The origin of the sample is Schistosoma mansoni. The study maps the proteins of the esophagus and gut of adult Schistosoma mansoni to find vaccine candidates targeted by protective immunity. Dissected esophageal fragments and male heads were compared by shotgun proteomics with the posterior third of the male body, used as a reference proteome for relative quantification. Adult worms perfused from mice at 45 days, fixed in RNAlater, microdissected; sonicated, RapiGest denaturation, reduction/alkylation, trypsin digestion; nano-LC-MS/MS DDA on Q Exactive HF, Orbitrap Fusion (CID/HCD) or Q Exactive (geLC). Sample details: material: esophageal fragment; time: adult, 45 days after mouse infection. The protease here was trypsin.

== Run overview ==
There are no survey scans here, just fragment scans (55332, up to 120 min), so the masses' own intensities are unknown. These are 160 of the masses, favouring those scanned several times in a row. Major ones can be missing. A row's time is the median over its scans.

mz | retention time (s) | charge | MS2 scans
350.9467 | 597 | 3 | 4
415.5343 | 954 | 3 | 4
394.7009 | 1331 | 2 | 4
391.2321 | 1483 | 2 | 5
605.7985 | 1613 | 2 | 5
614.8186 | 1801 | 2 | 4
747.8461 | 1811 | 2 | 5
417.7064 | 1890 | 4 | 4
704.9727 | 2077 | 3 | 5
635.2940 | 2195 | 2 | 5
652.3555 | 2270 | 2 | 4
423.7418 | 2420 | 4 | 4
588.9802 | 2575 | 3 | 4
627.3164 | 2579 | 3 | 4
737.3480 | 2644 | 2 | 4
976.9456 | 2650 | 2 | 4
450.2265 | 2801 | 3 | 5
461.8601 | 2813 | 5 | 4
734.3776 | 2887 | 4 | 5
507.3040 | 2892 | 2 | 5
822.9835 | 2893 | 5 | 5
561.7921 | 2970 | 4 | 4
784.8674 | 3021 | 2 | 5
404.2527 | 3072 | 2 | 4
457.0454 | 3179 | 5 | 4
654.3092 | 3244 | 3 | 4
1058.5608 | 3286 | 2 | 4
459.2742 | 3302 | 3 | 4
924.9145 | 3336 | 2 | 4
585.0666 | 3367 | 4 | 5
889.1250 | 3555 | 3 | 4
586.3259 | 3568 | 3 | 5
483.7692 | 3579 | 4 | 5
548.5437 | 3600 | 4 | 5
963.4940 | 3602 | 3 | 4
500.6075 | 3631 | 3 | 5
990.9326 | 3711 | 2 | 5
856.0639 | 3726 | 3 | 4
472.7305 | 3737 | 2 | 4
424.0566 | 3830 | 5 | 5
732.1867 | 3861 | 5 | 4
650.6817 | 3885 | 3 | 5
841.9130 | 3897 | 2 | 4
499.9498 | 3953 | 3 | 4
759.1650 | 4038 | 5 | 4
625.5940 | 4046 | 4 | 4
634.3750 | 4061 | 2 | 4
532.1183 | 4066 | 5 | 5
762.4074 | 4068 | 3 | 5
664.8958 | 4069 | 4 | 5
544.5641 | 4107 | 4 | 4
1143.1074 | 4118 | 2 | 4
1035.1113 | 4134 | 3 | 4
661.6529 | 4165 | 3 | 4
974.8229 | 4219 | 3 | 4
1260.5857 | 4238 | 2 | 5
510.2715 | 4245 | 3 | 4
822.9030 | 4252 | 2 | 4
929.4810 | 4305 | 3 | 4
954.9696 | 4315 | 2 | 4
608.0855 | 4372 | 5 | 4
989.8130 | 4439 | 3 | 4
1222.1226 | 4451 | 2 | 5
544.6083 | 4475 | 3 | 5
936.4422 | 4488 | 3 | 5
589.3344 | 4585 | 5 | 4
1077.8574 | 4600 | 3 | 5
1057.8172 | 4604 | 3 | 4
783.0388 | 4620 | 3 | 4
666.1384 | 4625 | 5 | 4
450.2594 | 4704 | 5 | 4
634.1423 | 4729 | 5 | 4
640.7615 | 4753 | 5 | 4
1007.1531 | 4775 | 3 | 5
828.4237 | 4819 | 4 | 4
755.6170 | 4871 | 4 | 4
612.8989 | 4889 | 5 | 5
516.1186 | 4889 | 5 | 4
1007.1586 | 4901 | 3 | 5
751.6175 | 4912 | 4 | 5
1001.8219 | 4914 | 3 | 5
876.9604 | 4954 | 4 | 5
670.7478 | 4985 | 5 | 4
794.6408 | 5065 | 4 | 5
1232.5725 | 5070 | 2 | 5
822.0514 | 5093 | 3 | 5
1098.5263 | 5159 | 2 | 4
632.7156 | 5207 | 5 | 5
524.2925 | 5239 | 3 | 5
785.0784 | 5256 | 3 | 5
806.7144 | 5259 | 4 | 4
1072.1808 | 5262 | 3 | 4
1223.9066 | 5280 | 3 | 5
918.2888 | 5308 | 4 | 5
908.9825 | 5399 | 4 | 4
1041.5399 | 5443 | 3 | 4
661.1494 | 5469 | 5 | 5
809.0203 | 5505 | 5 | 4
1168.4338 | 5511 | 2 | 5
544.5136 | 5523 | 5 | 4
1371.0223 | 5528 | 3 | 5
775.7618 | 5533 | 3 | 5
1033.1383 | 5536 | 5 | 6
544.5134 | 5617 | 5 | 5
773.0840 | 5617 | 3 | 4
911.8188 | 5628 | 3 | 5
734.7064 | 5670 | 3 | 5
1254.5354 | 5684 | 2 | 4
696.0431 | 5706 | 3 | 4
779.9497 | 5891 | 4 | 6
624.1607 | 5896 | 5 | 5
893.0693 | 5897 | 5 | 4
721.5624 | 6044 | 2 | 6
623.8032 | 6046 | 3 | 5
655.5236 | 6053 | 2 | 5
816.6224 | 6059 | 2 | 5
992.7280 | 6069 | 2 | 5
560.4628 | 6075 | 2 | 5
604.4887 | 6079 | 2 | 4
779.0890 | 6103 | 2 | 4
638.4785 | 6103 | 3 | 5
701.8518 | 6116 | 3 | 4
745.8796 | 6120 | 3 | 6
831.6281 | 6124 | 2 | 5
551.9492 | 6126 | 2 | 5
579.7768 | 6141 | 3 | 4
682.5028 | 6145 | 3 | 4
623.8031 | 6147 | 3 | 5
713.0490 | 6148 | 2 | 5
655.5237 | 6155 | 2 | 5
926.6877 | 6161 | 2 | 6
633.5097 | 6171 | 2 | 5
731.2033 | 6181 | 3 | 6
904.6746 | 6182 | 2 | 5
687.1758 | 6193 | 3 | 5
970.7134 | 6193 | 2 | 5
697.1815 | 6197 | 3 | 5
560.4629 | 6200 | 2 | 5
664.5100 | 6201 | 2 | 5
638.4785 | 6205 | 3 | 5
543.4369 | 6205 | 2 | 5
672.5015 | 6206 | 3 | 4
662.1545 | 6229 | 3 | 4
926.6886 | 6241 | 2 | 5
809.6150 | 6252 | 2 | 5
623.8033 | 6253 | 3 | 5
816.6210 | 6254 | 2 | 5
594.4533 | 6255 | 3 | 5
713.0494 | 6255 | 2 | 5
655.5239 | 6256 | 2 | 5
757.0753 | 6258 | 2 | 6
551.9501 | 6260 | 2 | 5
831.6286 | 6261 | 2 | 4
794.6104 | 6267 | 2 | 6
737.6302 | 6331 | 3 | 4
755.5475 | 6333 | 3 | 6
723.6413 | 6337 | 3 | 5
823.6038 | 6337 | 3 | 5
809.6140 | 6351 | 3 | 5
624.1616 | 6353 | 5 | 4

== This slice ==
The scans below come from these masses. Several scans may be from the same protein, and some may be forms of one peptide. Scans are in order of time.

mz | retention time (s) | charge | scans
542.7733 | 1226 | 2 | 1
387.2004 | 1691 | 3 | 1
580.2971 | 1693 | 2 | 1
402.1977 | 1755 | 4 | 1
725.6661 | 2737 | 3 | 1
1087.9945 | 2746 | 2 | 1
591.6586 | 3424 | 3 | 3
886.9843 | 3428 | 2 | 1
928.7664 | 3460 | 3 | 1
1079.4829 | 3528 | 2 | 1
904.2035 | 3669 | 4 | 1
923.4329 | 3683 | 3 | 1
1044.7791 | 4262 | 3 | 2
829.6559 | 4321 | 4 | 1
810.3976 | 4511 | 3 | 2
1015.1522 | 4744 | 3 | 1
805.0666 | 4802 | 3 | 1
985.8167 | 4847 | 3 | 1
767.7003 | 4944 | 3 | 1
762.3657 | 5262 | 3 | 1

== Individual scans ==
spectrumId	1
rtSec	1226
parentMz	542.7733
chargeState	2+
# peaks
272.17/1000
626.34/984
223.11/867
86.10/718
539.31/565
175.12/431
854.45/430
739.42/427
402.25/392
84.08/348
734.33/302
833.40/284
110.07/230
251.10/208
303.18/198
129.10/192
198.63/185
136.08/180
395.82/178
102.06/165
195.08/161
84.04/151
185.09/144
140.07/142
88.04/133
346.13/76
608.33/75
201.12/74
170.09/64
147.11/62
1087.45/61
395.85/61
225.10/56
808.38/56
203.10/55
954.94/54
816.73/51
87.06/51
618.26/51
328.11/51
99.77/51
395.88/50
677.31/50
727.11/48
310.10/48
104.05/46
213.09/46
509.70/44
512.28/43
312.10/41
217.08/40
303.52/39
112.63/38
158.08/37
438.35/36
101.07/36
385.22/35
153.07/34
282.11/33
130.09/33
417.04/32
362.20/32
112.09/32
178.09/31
Peptide: ETDLSHVQR
Assignment confidence: confident
Peak assignments: 626.34 (y5); 86.10 (Imm-L/I); 539.31 (y4); 175.12 (y1); 854.45 (y7); 739.42 (y6); 402.25 (y3); 110.07 (Imm-H); 303.18 (y2); 102.06 (a1); 84.04 (Imm-E-H2O); 88.04 (Imm-D); 346.13 (b3); 608.33 (y5-H2O); 201.12 (internal LS); 225.10 (internal SH); 203.10 (a2); 328.11 (b3-H2O); 213.09 (b2-H2O); 217.08 (internal TD); 101.07 (Imm-Q); 112.09 (Imm-R-NH3)

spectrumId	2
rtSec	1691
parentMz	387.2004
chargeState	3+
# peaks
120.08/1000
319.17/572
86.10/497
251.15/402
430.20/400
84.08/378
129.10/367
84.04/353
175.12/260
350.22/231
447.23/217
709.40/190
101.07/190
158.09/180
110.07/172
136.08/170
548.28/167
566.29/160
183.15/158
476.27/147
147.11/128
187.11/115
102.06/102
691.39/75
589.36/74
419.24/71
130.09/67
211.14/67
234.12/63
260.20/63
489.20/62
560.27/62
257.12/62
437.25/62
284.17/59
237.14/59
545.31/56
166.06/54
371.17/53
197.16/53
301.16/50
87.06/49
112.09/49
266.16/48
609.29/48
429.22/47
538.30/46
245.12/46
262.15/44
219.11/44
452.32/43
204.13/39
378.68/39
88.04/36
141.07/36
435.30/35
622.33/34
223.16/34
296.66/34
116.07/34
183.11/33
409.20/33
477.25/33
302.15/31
Peptide: LHVSEFQGSR
Assignment confidence: confident
Peak assignments: 120.08 (Imm-F); 319.17 (y3); 86.10 (Imm-L/I); 251.15 (b2); 430.20 (y4-NH3); 84.04 (Imm-E-H2O); 175.12 (y1); 350.22 (b3); 447.23 (y4); 101.07 (Imm-Q); 158.09 (y1-NH3); 110.07 (Imm-H); 548.28 (b5-H2O); 566.29 (b5); 187.11 (internal VS); 102.06 (Imm-E); 419.24 (b4-H2O); 437.25 (b4); 237.14 (internal HV); 301.16 (y3-H2O); 112.09 (Imm-R-NH3); 429.22 (y4-H2O); 538.30 (a5); 245.12 (y2-NH3); 262.15 (y2); 223.16 (a2); 302.15 (y3-NH3)

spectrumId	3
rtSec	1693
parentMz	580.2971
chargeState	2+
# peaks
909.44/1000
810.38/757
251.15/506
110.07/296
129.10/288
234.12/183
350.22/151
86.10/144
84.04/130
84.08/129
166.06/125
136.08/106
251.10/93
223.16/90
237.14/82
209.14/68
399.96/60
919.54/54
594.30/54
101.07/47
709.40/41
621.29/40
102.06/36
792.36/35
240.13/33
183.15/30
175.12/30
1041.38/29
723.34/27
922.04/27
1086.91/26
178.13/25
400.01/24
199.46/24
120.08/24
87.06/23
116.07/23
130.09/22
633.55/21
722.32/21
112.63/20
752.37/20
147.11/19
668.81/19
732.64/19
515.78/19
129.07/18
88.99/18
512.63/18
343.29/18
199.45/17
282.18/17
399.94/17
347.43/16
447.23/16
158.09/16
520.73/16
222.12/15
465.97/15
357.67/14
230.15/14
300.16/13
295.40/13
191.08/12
The same neutral mass as scan 2, in a different charge state and at about the same time. Shared peaks include that scan's b2, b3, y1 and y4.
Peptide: LHVSEFQGSR
Assignment confidence: confident
Peak assignments: 909.44 (y8); 810.38 (y7); 251.15 (b2); 110.07 (Imm-H); 350.22 (b3); 86.10 (Imm-L/I); 84.04 (Imm-E-H2O); 223.16 (a2); 237.14 (internal HV); 209.14 (internal HV-CO); 594.30 (y5); 101.07 (Imm-Q); 102.06 (Imm-E); 792.36 (y7-H2O); 175.12 (y1); 723.34 (y6); 120.08 (Imm-F); 447.23 (y4); 158.09 (y1-NH3)

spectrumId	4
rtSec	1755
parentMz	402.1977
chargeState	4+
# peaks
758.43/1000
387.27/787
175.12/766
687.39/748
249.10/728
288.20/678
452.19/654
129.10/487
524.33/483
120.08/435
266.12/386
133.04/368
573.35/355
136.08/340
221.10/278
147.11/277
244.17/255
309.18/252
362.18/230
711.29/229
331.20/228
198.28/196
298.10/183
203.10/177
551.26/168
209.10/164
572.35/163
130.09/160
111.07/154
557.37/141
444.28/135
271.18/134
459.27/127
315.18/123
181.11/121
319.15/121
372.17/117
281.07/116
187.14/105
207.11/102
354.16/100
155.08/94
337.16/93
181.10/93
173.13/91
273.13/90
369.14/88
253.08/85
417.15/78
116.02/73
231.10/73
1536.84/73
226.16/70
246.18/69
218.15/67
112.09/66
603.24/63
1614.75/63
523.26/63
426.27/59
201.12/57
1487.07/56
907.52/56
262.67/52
Peptide: HQADVC(+57.02)HAYHVLR
Assignment confidence: confident
Peak assignments: 758.43 (y6); 387.27 (y3); 175.12 (y1); 687.39 (y5); 249.10 (b2-NH3); 288.20 (y2); 452.19 (b4); 524.33 (y4); 266.12 (b2); 133.04 (Imm-C(cam)); 136.08 (Imm-Y); 711.29 (b6); 298.10 (internal C(+57.02)H); 551.26 (b5); 209.10 (internal HA); 271.18 (y2-NH3); 181.11 (internal HA-CO); 319.15 (b3-H2O); 372.17 (internal HAY); 337.16 (b3); 369.14 (internal C(+57.02)HA); 112.09 (Imm-R-NH3); 523.26 (a5); 262.67 (y4++)

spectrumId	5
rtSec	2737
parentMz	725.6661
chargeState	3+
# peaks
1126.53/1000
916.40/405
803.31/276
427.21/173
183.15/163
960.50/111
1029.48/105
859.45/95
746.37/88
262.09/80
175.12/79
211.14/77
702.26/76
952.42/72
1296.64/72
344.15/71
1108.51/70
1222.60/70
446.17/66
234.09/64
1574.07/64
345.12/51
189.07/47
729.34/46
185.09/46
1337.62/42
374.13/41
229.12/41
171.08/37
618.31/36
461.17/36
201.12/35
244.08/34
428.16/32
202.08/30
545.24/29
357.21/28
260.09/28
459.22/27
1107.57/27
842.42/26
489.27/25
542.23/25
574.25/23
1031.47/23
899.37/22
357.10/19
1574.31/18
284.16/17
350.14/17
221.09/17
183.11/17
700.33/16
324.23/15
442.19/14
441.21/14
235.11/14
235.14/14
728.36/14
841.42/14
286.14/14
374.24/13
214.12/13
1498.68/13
Peptide: C(+57.02)TTTVNSDGLPILTC(+57.02)DHDR
Assignment confidence: confident
Peak assignments: 1126.53 (y9); 916.40 (y7); 803.31 (y6); 427.21 (y3); 183.15 (internal LP-CO); 1029.48 (y8); 262.09 (b2); 175.12 (y1); 211.14 (internal LP); 702.26 (y5); 1296.64 (y11); 1108.51 (y9-H2O); 1222.60 (y10-NH3); 446.17 (b4-H2O); 234.09 (a2); 345.12 (b3-H2O); 374.13 (internal NSDG); 201.12 (internal TV); 244.08 (b2-H2O); 202.08 (internal NS); 545.24 (b5-H2O); 260.09 (internal SDG); 542.23 (y4); 899.37 (y7-NH3); 183.11 (internal TV-H2O); 324.23 (internal LPI); 286.14 (internal DGL); 214.12 (internal VN)
Probable second peptide in the scan: IDDFTIQEDQVK/2 at m/z 725.86, with 229.12 (b2); 344.15 (b3); 374.24 (y3); 489.27 (y4); 618.31 (y5); 746.37 (y6); 859.45 (y7); 960.50 (y8); 1107.57 (y9); 1337.62 (y11)

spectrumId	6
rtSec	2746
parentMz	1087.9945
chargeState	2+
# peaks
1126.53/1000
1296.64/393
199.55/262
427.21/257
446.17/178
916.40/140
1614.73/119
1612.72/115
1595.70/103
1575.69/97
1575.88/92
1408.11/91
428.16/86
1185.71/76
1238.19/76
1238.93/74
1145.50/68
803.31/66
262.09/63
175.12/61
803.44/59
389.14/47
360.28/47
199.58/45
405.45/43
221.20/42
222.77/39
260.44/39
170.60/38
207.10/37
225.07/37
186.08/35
Same neutral mass as scan 5, at another charge and at about the same time. Recurring here: that scan's b2, y1, y3, y6, y7, y9 and y11.
Peptide: C(+57.02)TTTVNSDGLPILTC(+57.02)DHDR
Assignment confidence: fairly confident
Peak assignments: 1126.53 (y9); 1296.64 (y11); 427.21 (y3); 446.17 (b4-H2O); 916.40 (y7); 803.31 (y6); 262.09 (b2); 175.12 (y1)

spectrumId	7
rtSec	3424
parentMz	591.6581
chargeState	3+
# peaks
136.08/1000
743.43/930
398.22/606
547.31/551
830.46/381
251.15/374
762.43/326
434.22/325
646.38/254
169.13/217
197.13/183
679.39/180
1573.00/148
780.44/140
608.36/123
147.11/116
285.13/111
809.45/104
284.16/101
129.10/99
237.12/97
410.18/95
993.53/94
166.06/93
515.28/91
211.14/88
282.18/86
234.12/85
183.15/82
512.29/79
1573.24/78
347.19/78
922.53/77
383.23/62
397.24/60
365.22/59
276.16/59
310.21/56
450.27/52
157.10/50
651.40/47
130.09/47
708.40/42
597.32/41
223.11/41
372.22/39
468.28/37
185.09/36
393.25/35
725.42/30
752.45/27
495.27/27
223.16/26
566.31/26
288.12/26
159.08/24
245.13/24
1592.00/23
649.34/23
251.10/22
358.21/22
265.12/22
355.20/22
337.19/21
Peptide: IHFPLATYSPVISAEK
Assignment confidence: confident
Peak assignments: 136.08 (Imm-Y); 743.43 (y7); 398.22 (b3); 547.31 (y5); 830.46 (y8); 251.15 (b2); 762.43 (b7-H2O); 434.22 (y4); 646.38 (y6); 169.13 (internal PV-CO); 197.13 (internal PV); 679.39 (b6); 780.44 (b7); 608.36 (b5); 147.11 (y1); 285.13 (internal HF); 284.16 (internal SPV); 129.10 (y1-H2O); 237.12 (internal TY-CO); 993.53 (y9); 211.14 (internal PL); 282.18 (internal PLA); 183.15 (internal PL-CO); 347.19 (y3); 383.23 (internal PLAT); 397.24 (internal SPVI); 276.16 (y2); 310.21 (internal PVI); 157.10 (internal SP-CO); 651.40 (a6); 130.09 (y1-NH3); 597.32 (internal PVISAE); 223.11 (internal YS-CO); 372.22 (y7++); 468.28 (internal PVISA); 185.09 (internal SP); 725.42 (y7-H2O); 752.45 (a7); 495.27 (b4); 223.16 (a2); 288.12 (internal SAE); 159.08 (internal SA); 245.13 (internal FP); 251.10 (internal YS); 358.21 (internal FPL); 265.12 (internal TY)

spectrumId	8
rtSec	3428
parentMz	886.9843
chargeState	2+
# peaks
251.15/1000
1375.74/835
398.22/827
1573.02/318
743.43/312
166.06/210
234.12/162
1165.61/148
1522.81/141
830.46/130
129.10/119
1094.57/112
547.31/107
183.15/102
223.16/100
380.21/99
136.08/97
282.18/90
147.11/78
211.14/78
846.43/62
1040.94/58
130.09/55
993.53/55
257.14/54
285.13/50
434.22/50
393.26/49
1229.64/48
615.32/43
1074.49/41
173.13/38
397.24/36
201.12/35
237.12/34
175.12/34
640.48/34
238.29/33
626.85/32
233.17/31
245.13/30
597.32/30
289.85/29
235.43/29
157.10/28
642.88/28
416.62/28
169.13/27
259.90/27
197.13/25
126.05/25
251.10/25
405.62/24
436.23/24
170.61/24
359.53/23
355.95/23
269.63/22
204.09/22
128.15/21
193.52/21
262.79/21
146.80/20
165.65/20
Same neutral mass as scan 7, in a different charge state and at about the same time. The peaks in common include that scan's b2, b3, y1, y4, y5, y7, y8 and y9.
Peptide: IHFPLATYSPVISAEK
Assignment confidence: confident
Peak assignments: 251.15 (b2); 1375.74 (y13); 398.22 (b3); 743.43 (y7); 1165.61 (y11); 1522.81 (y14); 830.46 (y8); 129.10 (y1-H2O); 1094.57 (y10); 547.31 (y5); 183.15 (internal PL-CO); 223.16 (a2); 380.21 (b3-H2O); 136.08 (Imm-Y); 282.18 (internal PLA); 147.11 (y1); 211.14 (internal PL); 130.09 (y1-NH3); 993.53 (y9); 257.14 (internal HF-CO); 285.13 (internal HF); 434.22 (y4); 173.13 (internal IS-CO); 397.24 (internal SPVI); 201.12 (internal IS); 245.13 (internal FP); 597.32 (internal PVISAE); 169.13 (internal PV-CO); 197.13 (internal PV); 251.10 (internal YS)

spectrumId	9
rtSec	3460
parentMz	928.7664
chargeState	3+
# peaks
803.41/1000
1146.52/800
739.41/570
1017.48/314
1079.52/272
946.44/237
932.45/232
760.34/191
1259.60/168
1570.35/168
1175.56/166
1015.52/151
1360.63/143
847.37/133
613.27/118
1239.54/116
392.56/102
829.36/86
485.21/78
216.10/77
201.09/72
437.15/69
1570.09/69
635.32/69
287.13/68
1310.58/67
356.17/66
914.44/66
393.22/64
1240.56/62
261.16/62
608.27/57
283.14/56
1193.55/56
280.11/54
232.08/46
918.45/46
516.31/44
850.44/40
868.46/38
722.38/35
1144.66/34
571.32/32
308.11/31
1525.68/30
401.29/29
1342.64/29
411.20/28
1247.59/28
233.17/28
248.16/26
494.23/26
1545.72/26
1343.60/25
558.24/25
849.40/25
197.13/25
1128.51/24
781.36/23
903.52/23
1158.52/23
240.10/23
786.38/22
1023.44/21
Peptide: AFHEQFSVAEITNAC(+57.02)FEPANQM(+15.99)VK
Assignment confidence: confident
Peak assignments: 803.41 (y7); 1146.52 (b10); 739.41 (y7-CH4SO); 1017.48 (b9); 1079.52 (y9); 946.44 (b8); 932.45 (y8); 760.34 (b6); 1259.60 (b11); 1175.56 (y10-CH4SO); 1015.52 (y9-CH4SO); 1360.63 (y12-CH4SO); 847.37 (b7); 613.27 (b5); 1239.54 (y10); 829.36 (b7-H2O); 485.21 (b4); 216.10 (internal TN); 201.09 (internal AE); 437.15 (internal C(+57.02)FE); 635.32 (y5); 287.13 (internal TNA); 1310.58 (y11); 356.17 (b3); 914.44 (y8-H2O); 393.22 (y3); 283.14 (internal PAN); 280.11 (internal C(+57.02)F-CO); 232.08 (internal AC(+57.02)); 918.45 (a8); 868.46 (y8-CH4SO); 571.32 (y5-CH4SO); 308.11 (internal C(+57.02)F); 1525.68 (y13); 1342.64 (b12-H2O); 411.20 (internal PANQ); 1545.72 (b14); 558.24 (internal PANQM(+15.99)); 1128.51 (b10-H2O); 786.38 (y7-NH3)

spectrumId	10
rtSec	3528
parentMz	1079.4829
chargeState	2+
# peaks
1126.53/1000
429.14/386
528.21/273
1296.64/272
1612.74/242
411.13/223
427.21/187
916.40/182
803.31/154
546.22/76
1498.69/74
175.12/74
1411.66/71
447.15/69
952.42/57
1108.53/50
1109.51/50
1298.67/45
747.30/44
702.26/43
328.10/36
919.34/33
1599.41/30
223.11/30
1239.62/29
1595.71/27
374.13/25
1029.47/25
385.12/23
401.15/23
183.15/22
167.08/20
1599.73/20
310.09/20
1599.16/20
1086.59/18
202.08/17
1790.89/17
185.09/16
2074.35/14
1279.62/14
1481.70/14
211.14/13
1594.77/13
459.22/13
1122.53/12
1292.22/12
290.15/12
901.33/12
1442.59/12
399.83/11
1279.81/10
Compared with scan 6, this peptide measures about 17.02 Da lighter. Recurring here: that scan's y1, y3, y6, y7, y9 and y11.
Peptide: C(+39.99)TTTVNSDGLPILTC(+57.02)DHDR
Assignment confidence: leaning
Peak assignments: 1126.53 (y9); 429.14 (b4-H2O); 528.21 (b5-H2O); 1296.64 (y11); 1612.74 (y14); 427.21 (y3); 916.40 (y7); 803.31 (y6); 546.22 (b5); 1498.69 (y13); 175.12 (y1); 1411.66 (y12); 447.15 (b4); 1108.53 (y9-H2O); 1109.51 (y9-NH3); 747.30 (b7); 702.26 (y5); 328.10 (b3-H2O); 919.34 (b9); 1239.62 (y10); 1595.71 (y14-NH3); 374.13 (internal NSDG); 1029.47 (y8); 183.15 (internal LP-CO); 202.08 (internal NS); 211.14 (internal LP); 290.15 (y2); 901.33 (b9-H2O)

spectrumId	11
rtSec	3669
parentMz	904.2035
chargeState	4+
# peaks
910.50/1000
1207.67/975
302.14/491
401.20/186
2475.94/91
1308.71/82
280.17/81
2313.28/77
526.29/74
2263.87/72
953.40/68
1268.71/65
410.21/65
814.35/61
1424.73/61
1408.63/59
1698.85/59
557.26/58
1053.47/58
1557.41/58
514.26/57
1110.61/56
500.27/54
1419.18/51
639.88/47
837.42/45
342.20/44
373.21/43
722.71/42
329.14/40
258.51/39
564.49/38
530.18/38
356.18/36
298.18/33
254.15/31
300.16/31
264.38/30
Peptide: TAEVVATGEDDHINPSILDVNDTPSIPSVIEHTK
Assignment confidence: tentative
Peak assignments: 910.50 (y8); 1207.67 (y11); 302.14 (b3); 401.20 (b4); 1308.71 (y12); 280.17 (internal PSI-H2O); 526.29 (internal PSILD); 514.26 (y4); 1110.61 (y10); 500.27 (b5); 342.20 (internal ILD); 373.21 (a4); 329.14 (internal DVN); 298.18 (internal PSI); 300.16 (internal AEV)

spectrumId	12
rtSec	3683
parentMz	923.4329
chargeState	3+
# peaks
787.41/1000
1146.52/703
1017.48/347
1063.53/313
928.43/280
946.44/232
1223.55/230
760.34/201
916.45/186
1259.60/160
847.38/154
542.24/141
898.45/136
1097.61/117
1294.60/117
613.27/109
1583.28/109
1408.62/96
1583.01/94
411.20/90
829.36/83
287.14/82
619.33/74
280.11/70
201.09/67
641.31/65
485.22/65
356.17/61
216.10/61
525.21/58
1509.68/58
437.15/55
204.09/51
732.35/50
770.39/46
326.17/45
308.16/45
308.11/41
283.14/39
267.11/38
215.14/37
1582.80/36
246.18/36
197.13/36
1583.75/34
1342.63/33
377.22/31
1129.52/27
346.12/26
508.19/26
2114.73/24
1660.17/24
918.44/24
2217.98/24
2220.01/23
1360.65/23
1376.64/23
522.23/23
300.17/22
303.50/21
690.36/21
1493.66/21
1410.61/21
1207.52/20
Compared with scan 9, the neutral mass is about 16.00 Da lighter. Recurring here: scan 9's b4, b5, b6, b7, b8, b9, b10 and b11. Shifted by that mass: that scan's y3 to 377.22, y5 to 619.33, y7 to 787.41, y8 to 916.45, y9 to 1063.53.
Peptide: AFHEQFSVAEITNAC(+57.02)FEPANQMVK
Assignment confidence: confident
Peak assignments: 787.41 (y7); 1146.52 (b10); 1017.48 (b9); 1063.53 (y9); 928.43 (b8-H2O); 946.44 (b8); 1223.55 (y10); 760.34 (b6); 916.45 (y8); 1259.60 (b11); 847.38 (b7); 542.24 (internal FHEQ); 898.45 (y8-H2O); 1294.60 (y11); 613.27 (b5); 1408.62 (y12); 411.20 (internal PANQ); 829.36 (b7-H2O); 287.14 (internal TNA); 619.33 (y5); 280.11 (internal C(+57.02)F-CO); 201.09 (internal AE); 641.31 (internal PANQMV); 485.22 (b4); 356.17 (b3); 216.10 (internal TN); 1509.68 (y13); 437.15 (internal C(+57.02)FE); 732.35 (a6); 770.39 (y7-NH3); 308.11 (internal C(+57.02)F); 283.14 (internal PAN); 267.11 (internal HE); 215.14 (internal IT); 246.18 (y2); 1342.63 (b12-H2O); 377.22 (y3); 346.12 (internal NAC(+57.02)); 508.19 (internal AC(+57.02)FE); 918.44 (a8); 1360.65 (b12); 690.36 (y6)

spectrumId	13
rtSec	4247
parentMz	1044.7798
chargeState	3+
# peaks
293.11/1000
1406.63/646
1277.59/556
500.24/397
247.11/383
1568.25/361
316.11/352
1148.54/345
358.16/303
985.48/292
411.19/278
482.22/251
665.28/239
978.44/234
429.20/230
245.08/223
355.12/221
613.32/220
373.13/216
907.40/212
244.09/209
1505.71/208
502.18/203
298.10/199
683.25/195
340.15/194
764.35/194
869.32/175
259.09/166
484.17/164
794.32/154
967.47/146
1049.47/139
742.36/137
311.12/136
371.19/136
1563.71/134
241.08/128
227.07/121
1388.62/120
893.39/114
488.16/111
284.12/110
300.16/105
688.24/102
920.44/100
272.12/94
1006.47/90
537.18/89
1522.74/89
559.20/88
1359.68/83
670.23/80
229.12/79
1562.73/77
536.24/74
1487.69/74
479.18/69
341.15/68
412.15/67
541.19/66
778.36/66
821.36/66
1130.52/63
Peptide: EDLAALEKDYEEVGVDSVDGEGEGEGEEY
Assignment confidence: confident
Peak assignments: 293.11 (y2-H2O); 1406.63 (b12); 1277.59 (b11); 500.24 (b5); 316.11 (internal EGE); 1148.54 (b10); 358.16 (b3); 985.48 (b9); 411.19 (b4-H2O); 482.22 (b5-H2O); 429.20 (b4); 245.08 (b2); 613.32 (b6); 373.13 (internal GEGE); 244.09 (internal GEG); 1505.71 (b13); 298.10 (internal EGE-H2O); 683.25 (y6); 340.15 (b3-H2O); 869.32 (y8); 259.09 (internal EE); 967.47 (b9-H2O); 742.36 (b7); 311.12 (y2); 371.19 (internal DLAA); 241.08 (internal EE-H2O); 227.07 (b2-H2O); 1388.62 (b12-H2O); 300.16 (internal DLA); 272.12 (internal GVD); 537.18 (internal DYEE); 229.12 (internal DL); 1562.73 (b14); 536.24 (internal EKDY); 1487.69 (b13-H2O); 479.18 (y4-H2O)

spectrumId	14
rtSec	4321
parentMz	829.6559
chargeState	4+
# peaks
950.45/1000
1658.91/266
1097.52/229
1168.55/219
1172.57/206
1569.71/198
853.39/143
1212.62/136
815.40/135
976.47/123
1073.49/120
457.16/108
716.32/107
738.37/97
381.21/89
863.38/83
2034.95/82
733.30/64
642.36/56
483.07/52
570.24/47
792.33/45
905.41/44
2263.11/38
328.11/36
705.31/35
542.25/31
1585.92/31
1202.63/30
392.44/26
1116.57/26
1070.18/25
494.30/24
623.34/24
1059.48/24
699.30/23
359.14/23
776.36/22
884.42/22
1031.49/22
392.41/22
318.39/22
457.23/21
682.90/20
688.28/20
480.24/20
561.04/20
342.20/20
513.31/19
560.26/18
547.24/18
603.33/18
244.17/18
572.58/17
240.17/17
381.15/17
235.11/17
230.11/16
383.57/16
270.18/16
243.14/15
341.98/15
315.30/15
Peptide: SGKNDDVFIYFTDHGAPGLIAFPDDELYAK
Assignment confidence: fairly confident
Peak assignments: 950.45 (y8); 1097.52 (y9); 1168.55 (y10); 853.39 (y7); 976.47 (b9); 457.16 (internal PDDE); 716.32 (b7); 738.37 (y6); 381.21 (y3); 863.38 (b8); 2034.95 (b19); 733.30 (internal PDDELY); 570.24 (internal PDDEL); 328.11 (internal PDD); 494.30 (y4); 623.34 (y5); 381.15 (internal DHGA); 235.11 (internal YA); 243.14 (internal EL)
Probable second peptide in the scan: DGWQVEEPDEWLR/2 at m/z 829.88, with 359.14 (b3); 603.33 (y4); 815.40 (y6); 1073.49 (y8); 1172.57 (y9)

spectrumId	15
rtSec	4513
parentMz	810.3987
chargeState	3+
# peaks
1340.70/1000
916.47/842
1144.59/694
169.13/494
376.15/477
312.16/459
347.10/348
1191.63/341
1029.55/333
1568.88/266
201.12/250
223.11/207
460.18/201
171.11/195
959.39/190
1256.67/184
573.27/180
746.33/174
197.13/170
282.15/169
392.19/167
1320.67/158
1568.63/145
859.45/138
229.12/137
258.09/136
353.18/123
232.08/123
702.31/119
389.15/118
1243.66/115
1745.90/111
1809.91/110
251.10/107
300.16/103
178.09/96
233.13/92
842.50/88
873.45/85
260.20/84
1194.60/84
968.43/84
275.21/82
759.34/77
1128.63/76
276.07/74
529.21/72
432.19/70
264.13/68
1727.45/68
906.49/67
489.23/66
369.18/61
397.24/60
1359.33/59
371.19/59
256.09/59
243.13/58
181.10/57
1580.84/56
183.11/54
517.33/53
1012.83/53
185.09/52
Peptide: YSPTTAPYDIEGDIM(+15.99)ELLEKK
Assignment confidence: fairly confident
Peak assignments: 1191.63 (y10); 223.11 (a2); 1256.67 (y11-CH4SO); 1320.67 (y11); 251.10 (b2); 842.50 (y7-CH4SO); 275.21 (y2); 906.49 (y7); 517.33 (y4)

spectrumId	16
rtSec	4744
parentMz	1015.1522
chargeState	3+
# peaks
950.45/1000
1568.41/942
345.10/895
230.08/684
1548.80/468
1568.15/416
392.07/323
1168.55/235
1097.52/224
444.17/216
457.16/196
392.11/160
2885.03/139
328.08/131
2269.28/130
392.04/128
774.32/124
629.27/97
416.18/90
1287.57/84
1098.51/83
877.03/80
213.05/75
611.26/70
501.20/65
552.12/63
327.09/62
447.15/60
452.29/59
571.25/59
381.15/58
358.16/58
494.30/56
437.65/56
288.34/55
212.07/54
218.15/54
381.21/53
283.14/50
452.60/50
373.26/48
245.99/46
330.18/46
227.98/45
Against scan 14, this peptide measures about 272.16 Da lighter. Recurring here: that scan's y3, y4, y8, y9 and y10.
Peptide: NDDVFIYFTDHGAPGLIAFPDDELYAK
Assignment confidence: fairly confident
Peak assignments: 950.45 (y8); 345.10 (b3); 230.08 (b2); 1548.80 (y14); 1168.55 (y10); 1097.52 (y9); 444.17 (b4); 457.16 (internal PDDE); 328.08 (b3-NH3); 416.18 (a4); 213.05 (b2-NH3); 327.09 (b3-H2O); 452.29 (internal PGLIA); 381.15 (internal DHGA); 358.16 (internal DEL); 494.30 (y4); 212.07 (b2-H2O); 218.15 (y2); 381.21 (y3); 283.14 (internal GAPG)

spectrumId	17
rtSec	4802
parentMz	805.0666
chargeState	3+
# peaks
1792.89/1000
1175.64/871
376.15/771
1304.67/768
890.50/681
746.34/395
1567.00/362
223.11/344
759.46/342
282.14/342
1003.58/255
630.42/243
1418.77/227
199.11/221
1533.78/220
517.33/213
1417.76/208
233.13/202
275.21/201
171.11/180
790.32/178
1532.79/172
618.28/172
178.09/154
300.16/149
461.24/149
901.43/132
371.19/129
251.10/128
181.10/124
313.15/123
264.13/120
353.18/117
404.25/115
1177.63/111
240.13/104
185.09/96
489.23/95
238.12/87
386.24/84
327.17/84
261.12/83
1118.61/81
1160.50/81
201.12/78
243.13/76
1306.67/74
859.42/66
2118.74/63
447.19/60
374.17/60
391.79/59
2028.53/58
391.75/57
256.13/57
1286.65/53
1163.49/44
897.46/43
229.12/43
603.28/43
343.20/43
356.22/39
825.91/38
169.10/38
Against scan 15, this peptide measures about 16.00 Da lighter. The peaks in common include scan 15's b2, y2 and y4. Moved by the same mass: that scan's y7 to 890.50, y10 to 1175.64, y11 to 1304.67.
Peptide: YSPTTAPYDIEGDIMELLEKK
Assignment confidence: confident
Peak assignments: 1792.89 (y15); 1175.64 (y10); 376.15 (internal PYD); 1304.67 (y11); 890.50 (y7); 223.11 (a2); 759.46 (y6); 282.14 (internal PTT-H2O); 1003.58 (y8); 630.42 (y5); 1418.77 (y12 isotope); 199.11 (internal PT); 517.33 (y4); 1417.76 (y12); 233.13 (internal PY-CO); 275.21 (y2); 171.11 (internal PT-CO); 1532.79 (y13); 618.28 (internal PYDIE); 300.16 (internal PTT); 371.19 (internal PTTA); 251.10 (b2); 181.10 (internal PT-H2O); 404.25 (y3); 185.09 (internal SP); 489.23 (internal PYDI); 386.24 (y3-H2O); 261.12 (internal PY); 1118.61 (y9); 201.12 (internal DI-CO); 243.13 (internal IE); 447.19 (internal APYD); 374.17 (internal IME); 1286.65 (y11-H2O); 229.12 (internal DI); 603.28 (b6-H2O); 356.22 (internal ELL); 169.10 (internal AP)

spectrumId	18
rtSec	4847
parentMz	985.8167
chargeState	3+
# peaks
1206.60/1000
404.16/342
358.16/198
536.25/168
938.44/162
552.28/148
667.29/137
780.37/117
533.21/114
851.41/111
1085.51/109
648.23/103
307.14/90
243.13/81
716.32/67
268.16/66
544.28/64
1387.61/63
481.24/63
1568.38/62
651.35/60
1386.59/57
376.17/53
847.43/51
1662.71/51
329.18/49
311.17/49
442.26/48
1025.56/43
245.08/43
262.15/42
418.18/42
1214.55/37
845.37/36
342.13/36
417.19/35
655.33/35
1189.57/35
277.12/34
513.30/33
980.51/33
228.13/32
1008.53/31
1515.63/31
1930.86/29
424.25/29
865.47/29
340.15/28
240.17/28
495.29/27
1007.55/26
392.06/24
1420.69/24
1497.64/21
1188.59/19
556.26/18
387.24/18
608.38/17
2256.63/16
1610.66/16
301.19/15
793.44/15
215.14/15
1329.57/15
Peptide: INTLLANGEVPGLFEGDEFSALMTQC(+57.02)K via the M+1 peak
Assignment confidence: fairly confident
Peak assignments: 536.25 (y4); 938.44 (y8); 667.29 (y5); 780.37 (y6); 851.41 (y7); 1085.51 (y9); 307.14 (y2); 268.16 (internal PGL); 544.28 (internal PGLFE); 1387.61 (y12 isotope); 1386.59 (y12); 1662.71 (y14); 329.18 (b3); 311.17 (b3-H2O); 442.26 (b4); 1025.56 (b10); 418.18 (y3-NH3); 1214.55 (y10); 417.19 (y3-H2O); 228.13 (b2); 1008.53 (b10-NH3); 1515.63 (y13); 424.25 (b4-H2O); 1007.55 (b10-H2O); 1497.64 (y13-H2O); 608.38 (b6-H2O); 301.19 (a3); 1329.57 (y11)
Probable second peptide in the scan: C(+57.02)FLEDVPEDTLVAGNYK/2 at m/z 985.47, with 481.24 (y4); 552.28 (y5); 651.35 (y6); 865.47 (y8); 980.51 (y9); 1206.60 (y11); 1420.69 (y13)

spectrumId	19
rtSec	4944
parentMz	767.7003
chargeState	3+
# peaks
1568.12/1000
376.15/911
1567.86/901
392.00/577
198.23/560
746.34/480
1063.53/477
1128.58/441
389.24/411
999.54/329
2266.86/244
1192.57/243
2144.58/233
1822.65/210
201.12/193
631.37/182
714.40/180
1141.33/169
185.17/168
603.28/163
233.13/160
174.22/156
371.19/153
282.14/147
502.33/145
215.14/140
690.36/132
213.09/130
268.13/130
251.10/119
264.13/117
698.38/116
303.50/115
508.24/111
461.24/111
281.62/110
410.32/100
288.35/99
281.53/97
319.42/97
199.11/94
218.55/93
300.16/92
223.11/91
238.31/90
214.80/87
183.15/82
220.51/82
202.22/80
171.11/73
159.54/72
Against scan 15, this peptide measures about 128.10 Da lighter. The peaks in common include that scan's b2. Moved by the same mass: scan 15's y4 to 389.24 (y3 here), y10 to 1063.53 (y9 here), y11 to 1192.57 (y10 here).
Peptide: YSPTTAPYDIEGDIM(+15.99)ELLEK
Assignment confidence: fairly confident
Peak assignments: 1063.53 (y9); 1128.58 (y10-CH4SO); 389.24 (y3); 999.54 (y9-CH4SO); 1192.57 (y10); 631.37 (y5); 714.40 (y6-CH4SO); 603.28 (b6-H2O); 502.33 (y4); 251.10 (b2); 223.11 (a2)

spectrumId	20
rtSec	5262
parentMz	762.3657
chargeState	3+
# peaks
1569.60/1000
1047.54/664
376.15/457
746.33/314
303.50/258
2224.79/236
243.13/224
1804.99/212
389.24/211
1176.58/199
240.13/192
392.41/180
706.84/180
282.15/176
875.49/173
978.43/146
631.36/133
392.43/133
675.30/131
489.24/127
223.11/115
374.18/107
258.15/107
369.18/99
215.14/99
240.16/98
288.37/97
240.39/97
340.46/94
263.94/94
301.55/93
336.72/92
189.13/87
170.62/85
Relative to scan 19, the neutral mass is about 16.00 Da lighter. The peaks in common include scan 19's y3 and y5. Moved by the same mass: that scan's y9 to 1047.54, y10 to 1176.58.
Peptide: YSPTTAPYDIEGDIMELLEK
Assignment confidence: fairly confident
Peak assignments: 1047.54 (y9); 376.15 (internal PYD); 389.24 (y3); 1176.58 (y10); 875.49 (y7); 631.36 (y5); 489.24 (internal PYDI); 223.11 (a2); 374.18 (internal IME); 258.15 (y2-H2O)

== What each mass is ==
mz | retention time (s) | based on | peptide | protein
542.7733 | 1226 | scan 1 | ETDLSHVQR | Hemoglobinase (P09841) (or a close relative)
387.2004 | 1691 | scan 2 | LHVSEFQGSR | a variant or close relative of Hemoglobinase (P09841)
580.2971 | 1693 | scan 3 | LHVSEFQGSR | a variant or close relative of Hemoglobinase (P09841)
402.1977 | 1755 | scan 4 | HQADVC(+57.02)HAYHVLR | Hemoglobinase (P09841) (or a close relative)
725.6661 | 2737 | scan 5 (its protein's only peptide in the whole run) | C(+57.02)TTTVNSDGLPILTC(+57.02)DHDR | NPP-1 prepropeptide (C4Q8P7) (rests on one peptide)
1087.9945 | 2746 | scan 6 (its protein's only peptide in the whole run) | C(+57.02)TTTVNSDGLPILTC(+57.02)DHDR | NPP-1 prepropeptide (C4Q8P7) (rests on one peptide)
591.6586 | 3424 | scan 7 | IHFPLATYSPVISAEK | a variant or close relative of sat1
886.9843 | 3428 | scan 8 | IHFPLATYSPVISAEK | a variant or close relative of sat1
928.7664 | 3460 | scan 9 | AFHEQFSVAEITNAC(+57.02)FEPANQM(+15.99)VK | a variant or close relative of sat1
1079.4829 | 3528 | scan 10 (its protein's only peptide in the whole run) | C(+39.99)TTTVNSDGLPILTC(+57.02)DHDR (uncertain) | NPP-1 prepropeptide (C4Q8P7), if the peptide is right (rests on one peptide)
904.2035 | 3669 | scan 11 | TAEVVATGEDDHINPSILDVNDTPSIPSVIEHTK (uncertain) | Jnk stimulatory phosphatase-related (G4LYA9), if the peptide is right
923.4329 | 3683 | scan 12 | AFHEQFSVAEITNAC(+57.02)FEPANQMVK | a variant or close relative of sat1
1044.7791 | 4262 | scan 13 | EDLAALEKDYEEVGVDSVDGEGEGEGEEY | sat1
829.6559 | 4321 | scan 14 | SGKNDDVFIYFTDHGAPGLIAFPDDELYAK | Hemoglobinase (P09841) (or a close relative)
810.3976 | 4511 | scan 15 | YSPTTAPYDIEGDIM(+15.99)ELLEKK | GPX1
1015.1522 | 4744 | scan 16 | NDDVFIYFTDHGAPGLIAFPDDELYAK | Hemoglobinase (P09841) (or a close relative)
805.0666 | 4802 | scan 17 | YSPTTAPYDIEGDIMELLEKK | GPX1
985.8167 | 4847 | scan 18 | INTLLANGEVPGLFEGDEFSALMTQC(+57.02)K via the M+1 peak | Dynein heavy chain, cytoplasmic (A0A3Q0KQP0)
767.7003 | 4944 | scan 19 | YSPTTAPYDIEGDIM(+15.99)ELLEK | GPX1
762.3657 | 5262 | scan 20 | YSPTTAPYDIEGDIMELLEK | GPX1

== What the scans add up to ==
- Scans 1, 2, 3, 4, 14 and 16: 5 peptides of Hemoglobinase (P09841) or of its close relatives.
- Scans 7, 8, 9, 12 and 13: 3 peptides of Tubulin alpha chain (sat1, Q26595) or of its close relatives.
- Scans 15, 17, 19 and 20: 2 peptides of Glutathione peroxidase (GPX1, Q00277). These scans cover residues 149-169 of its 169 residues.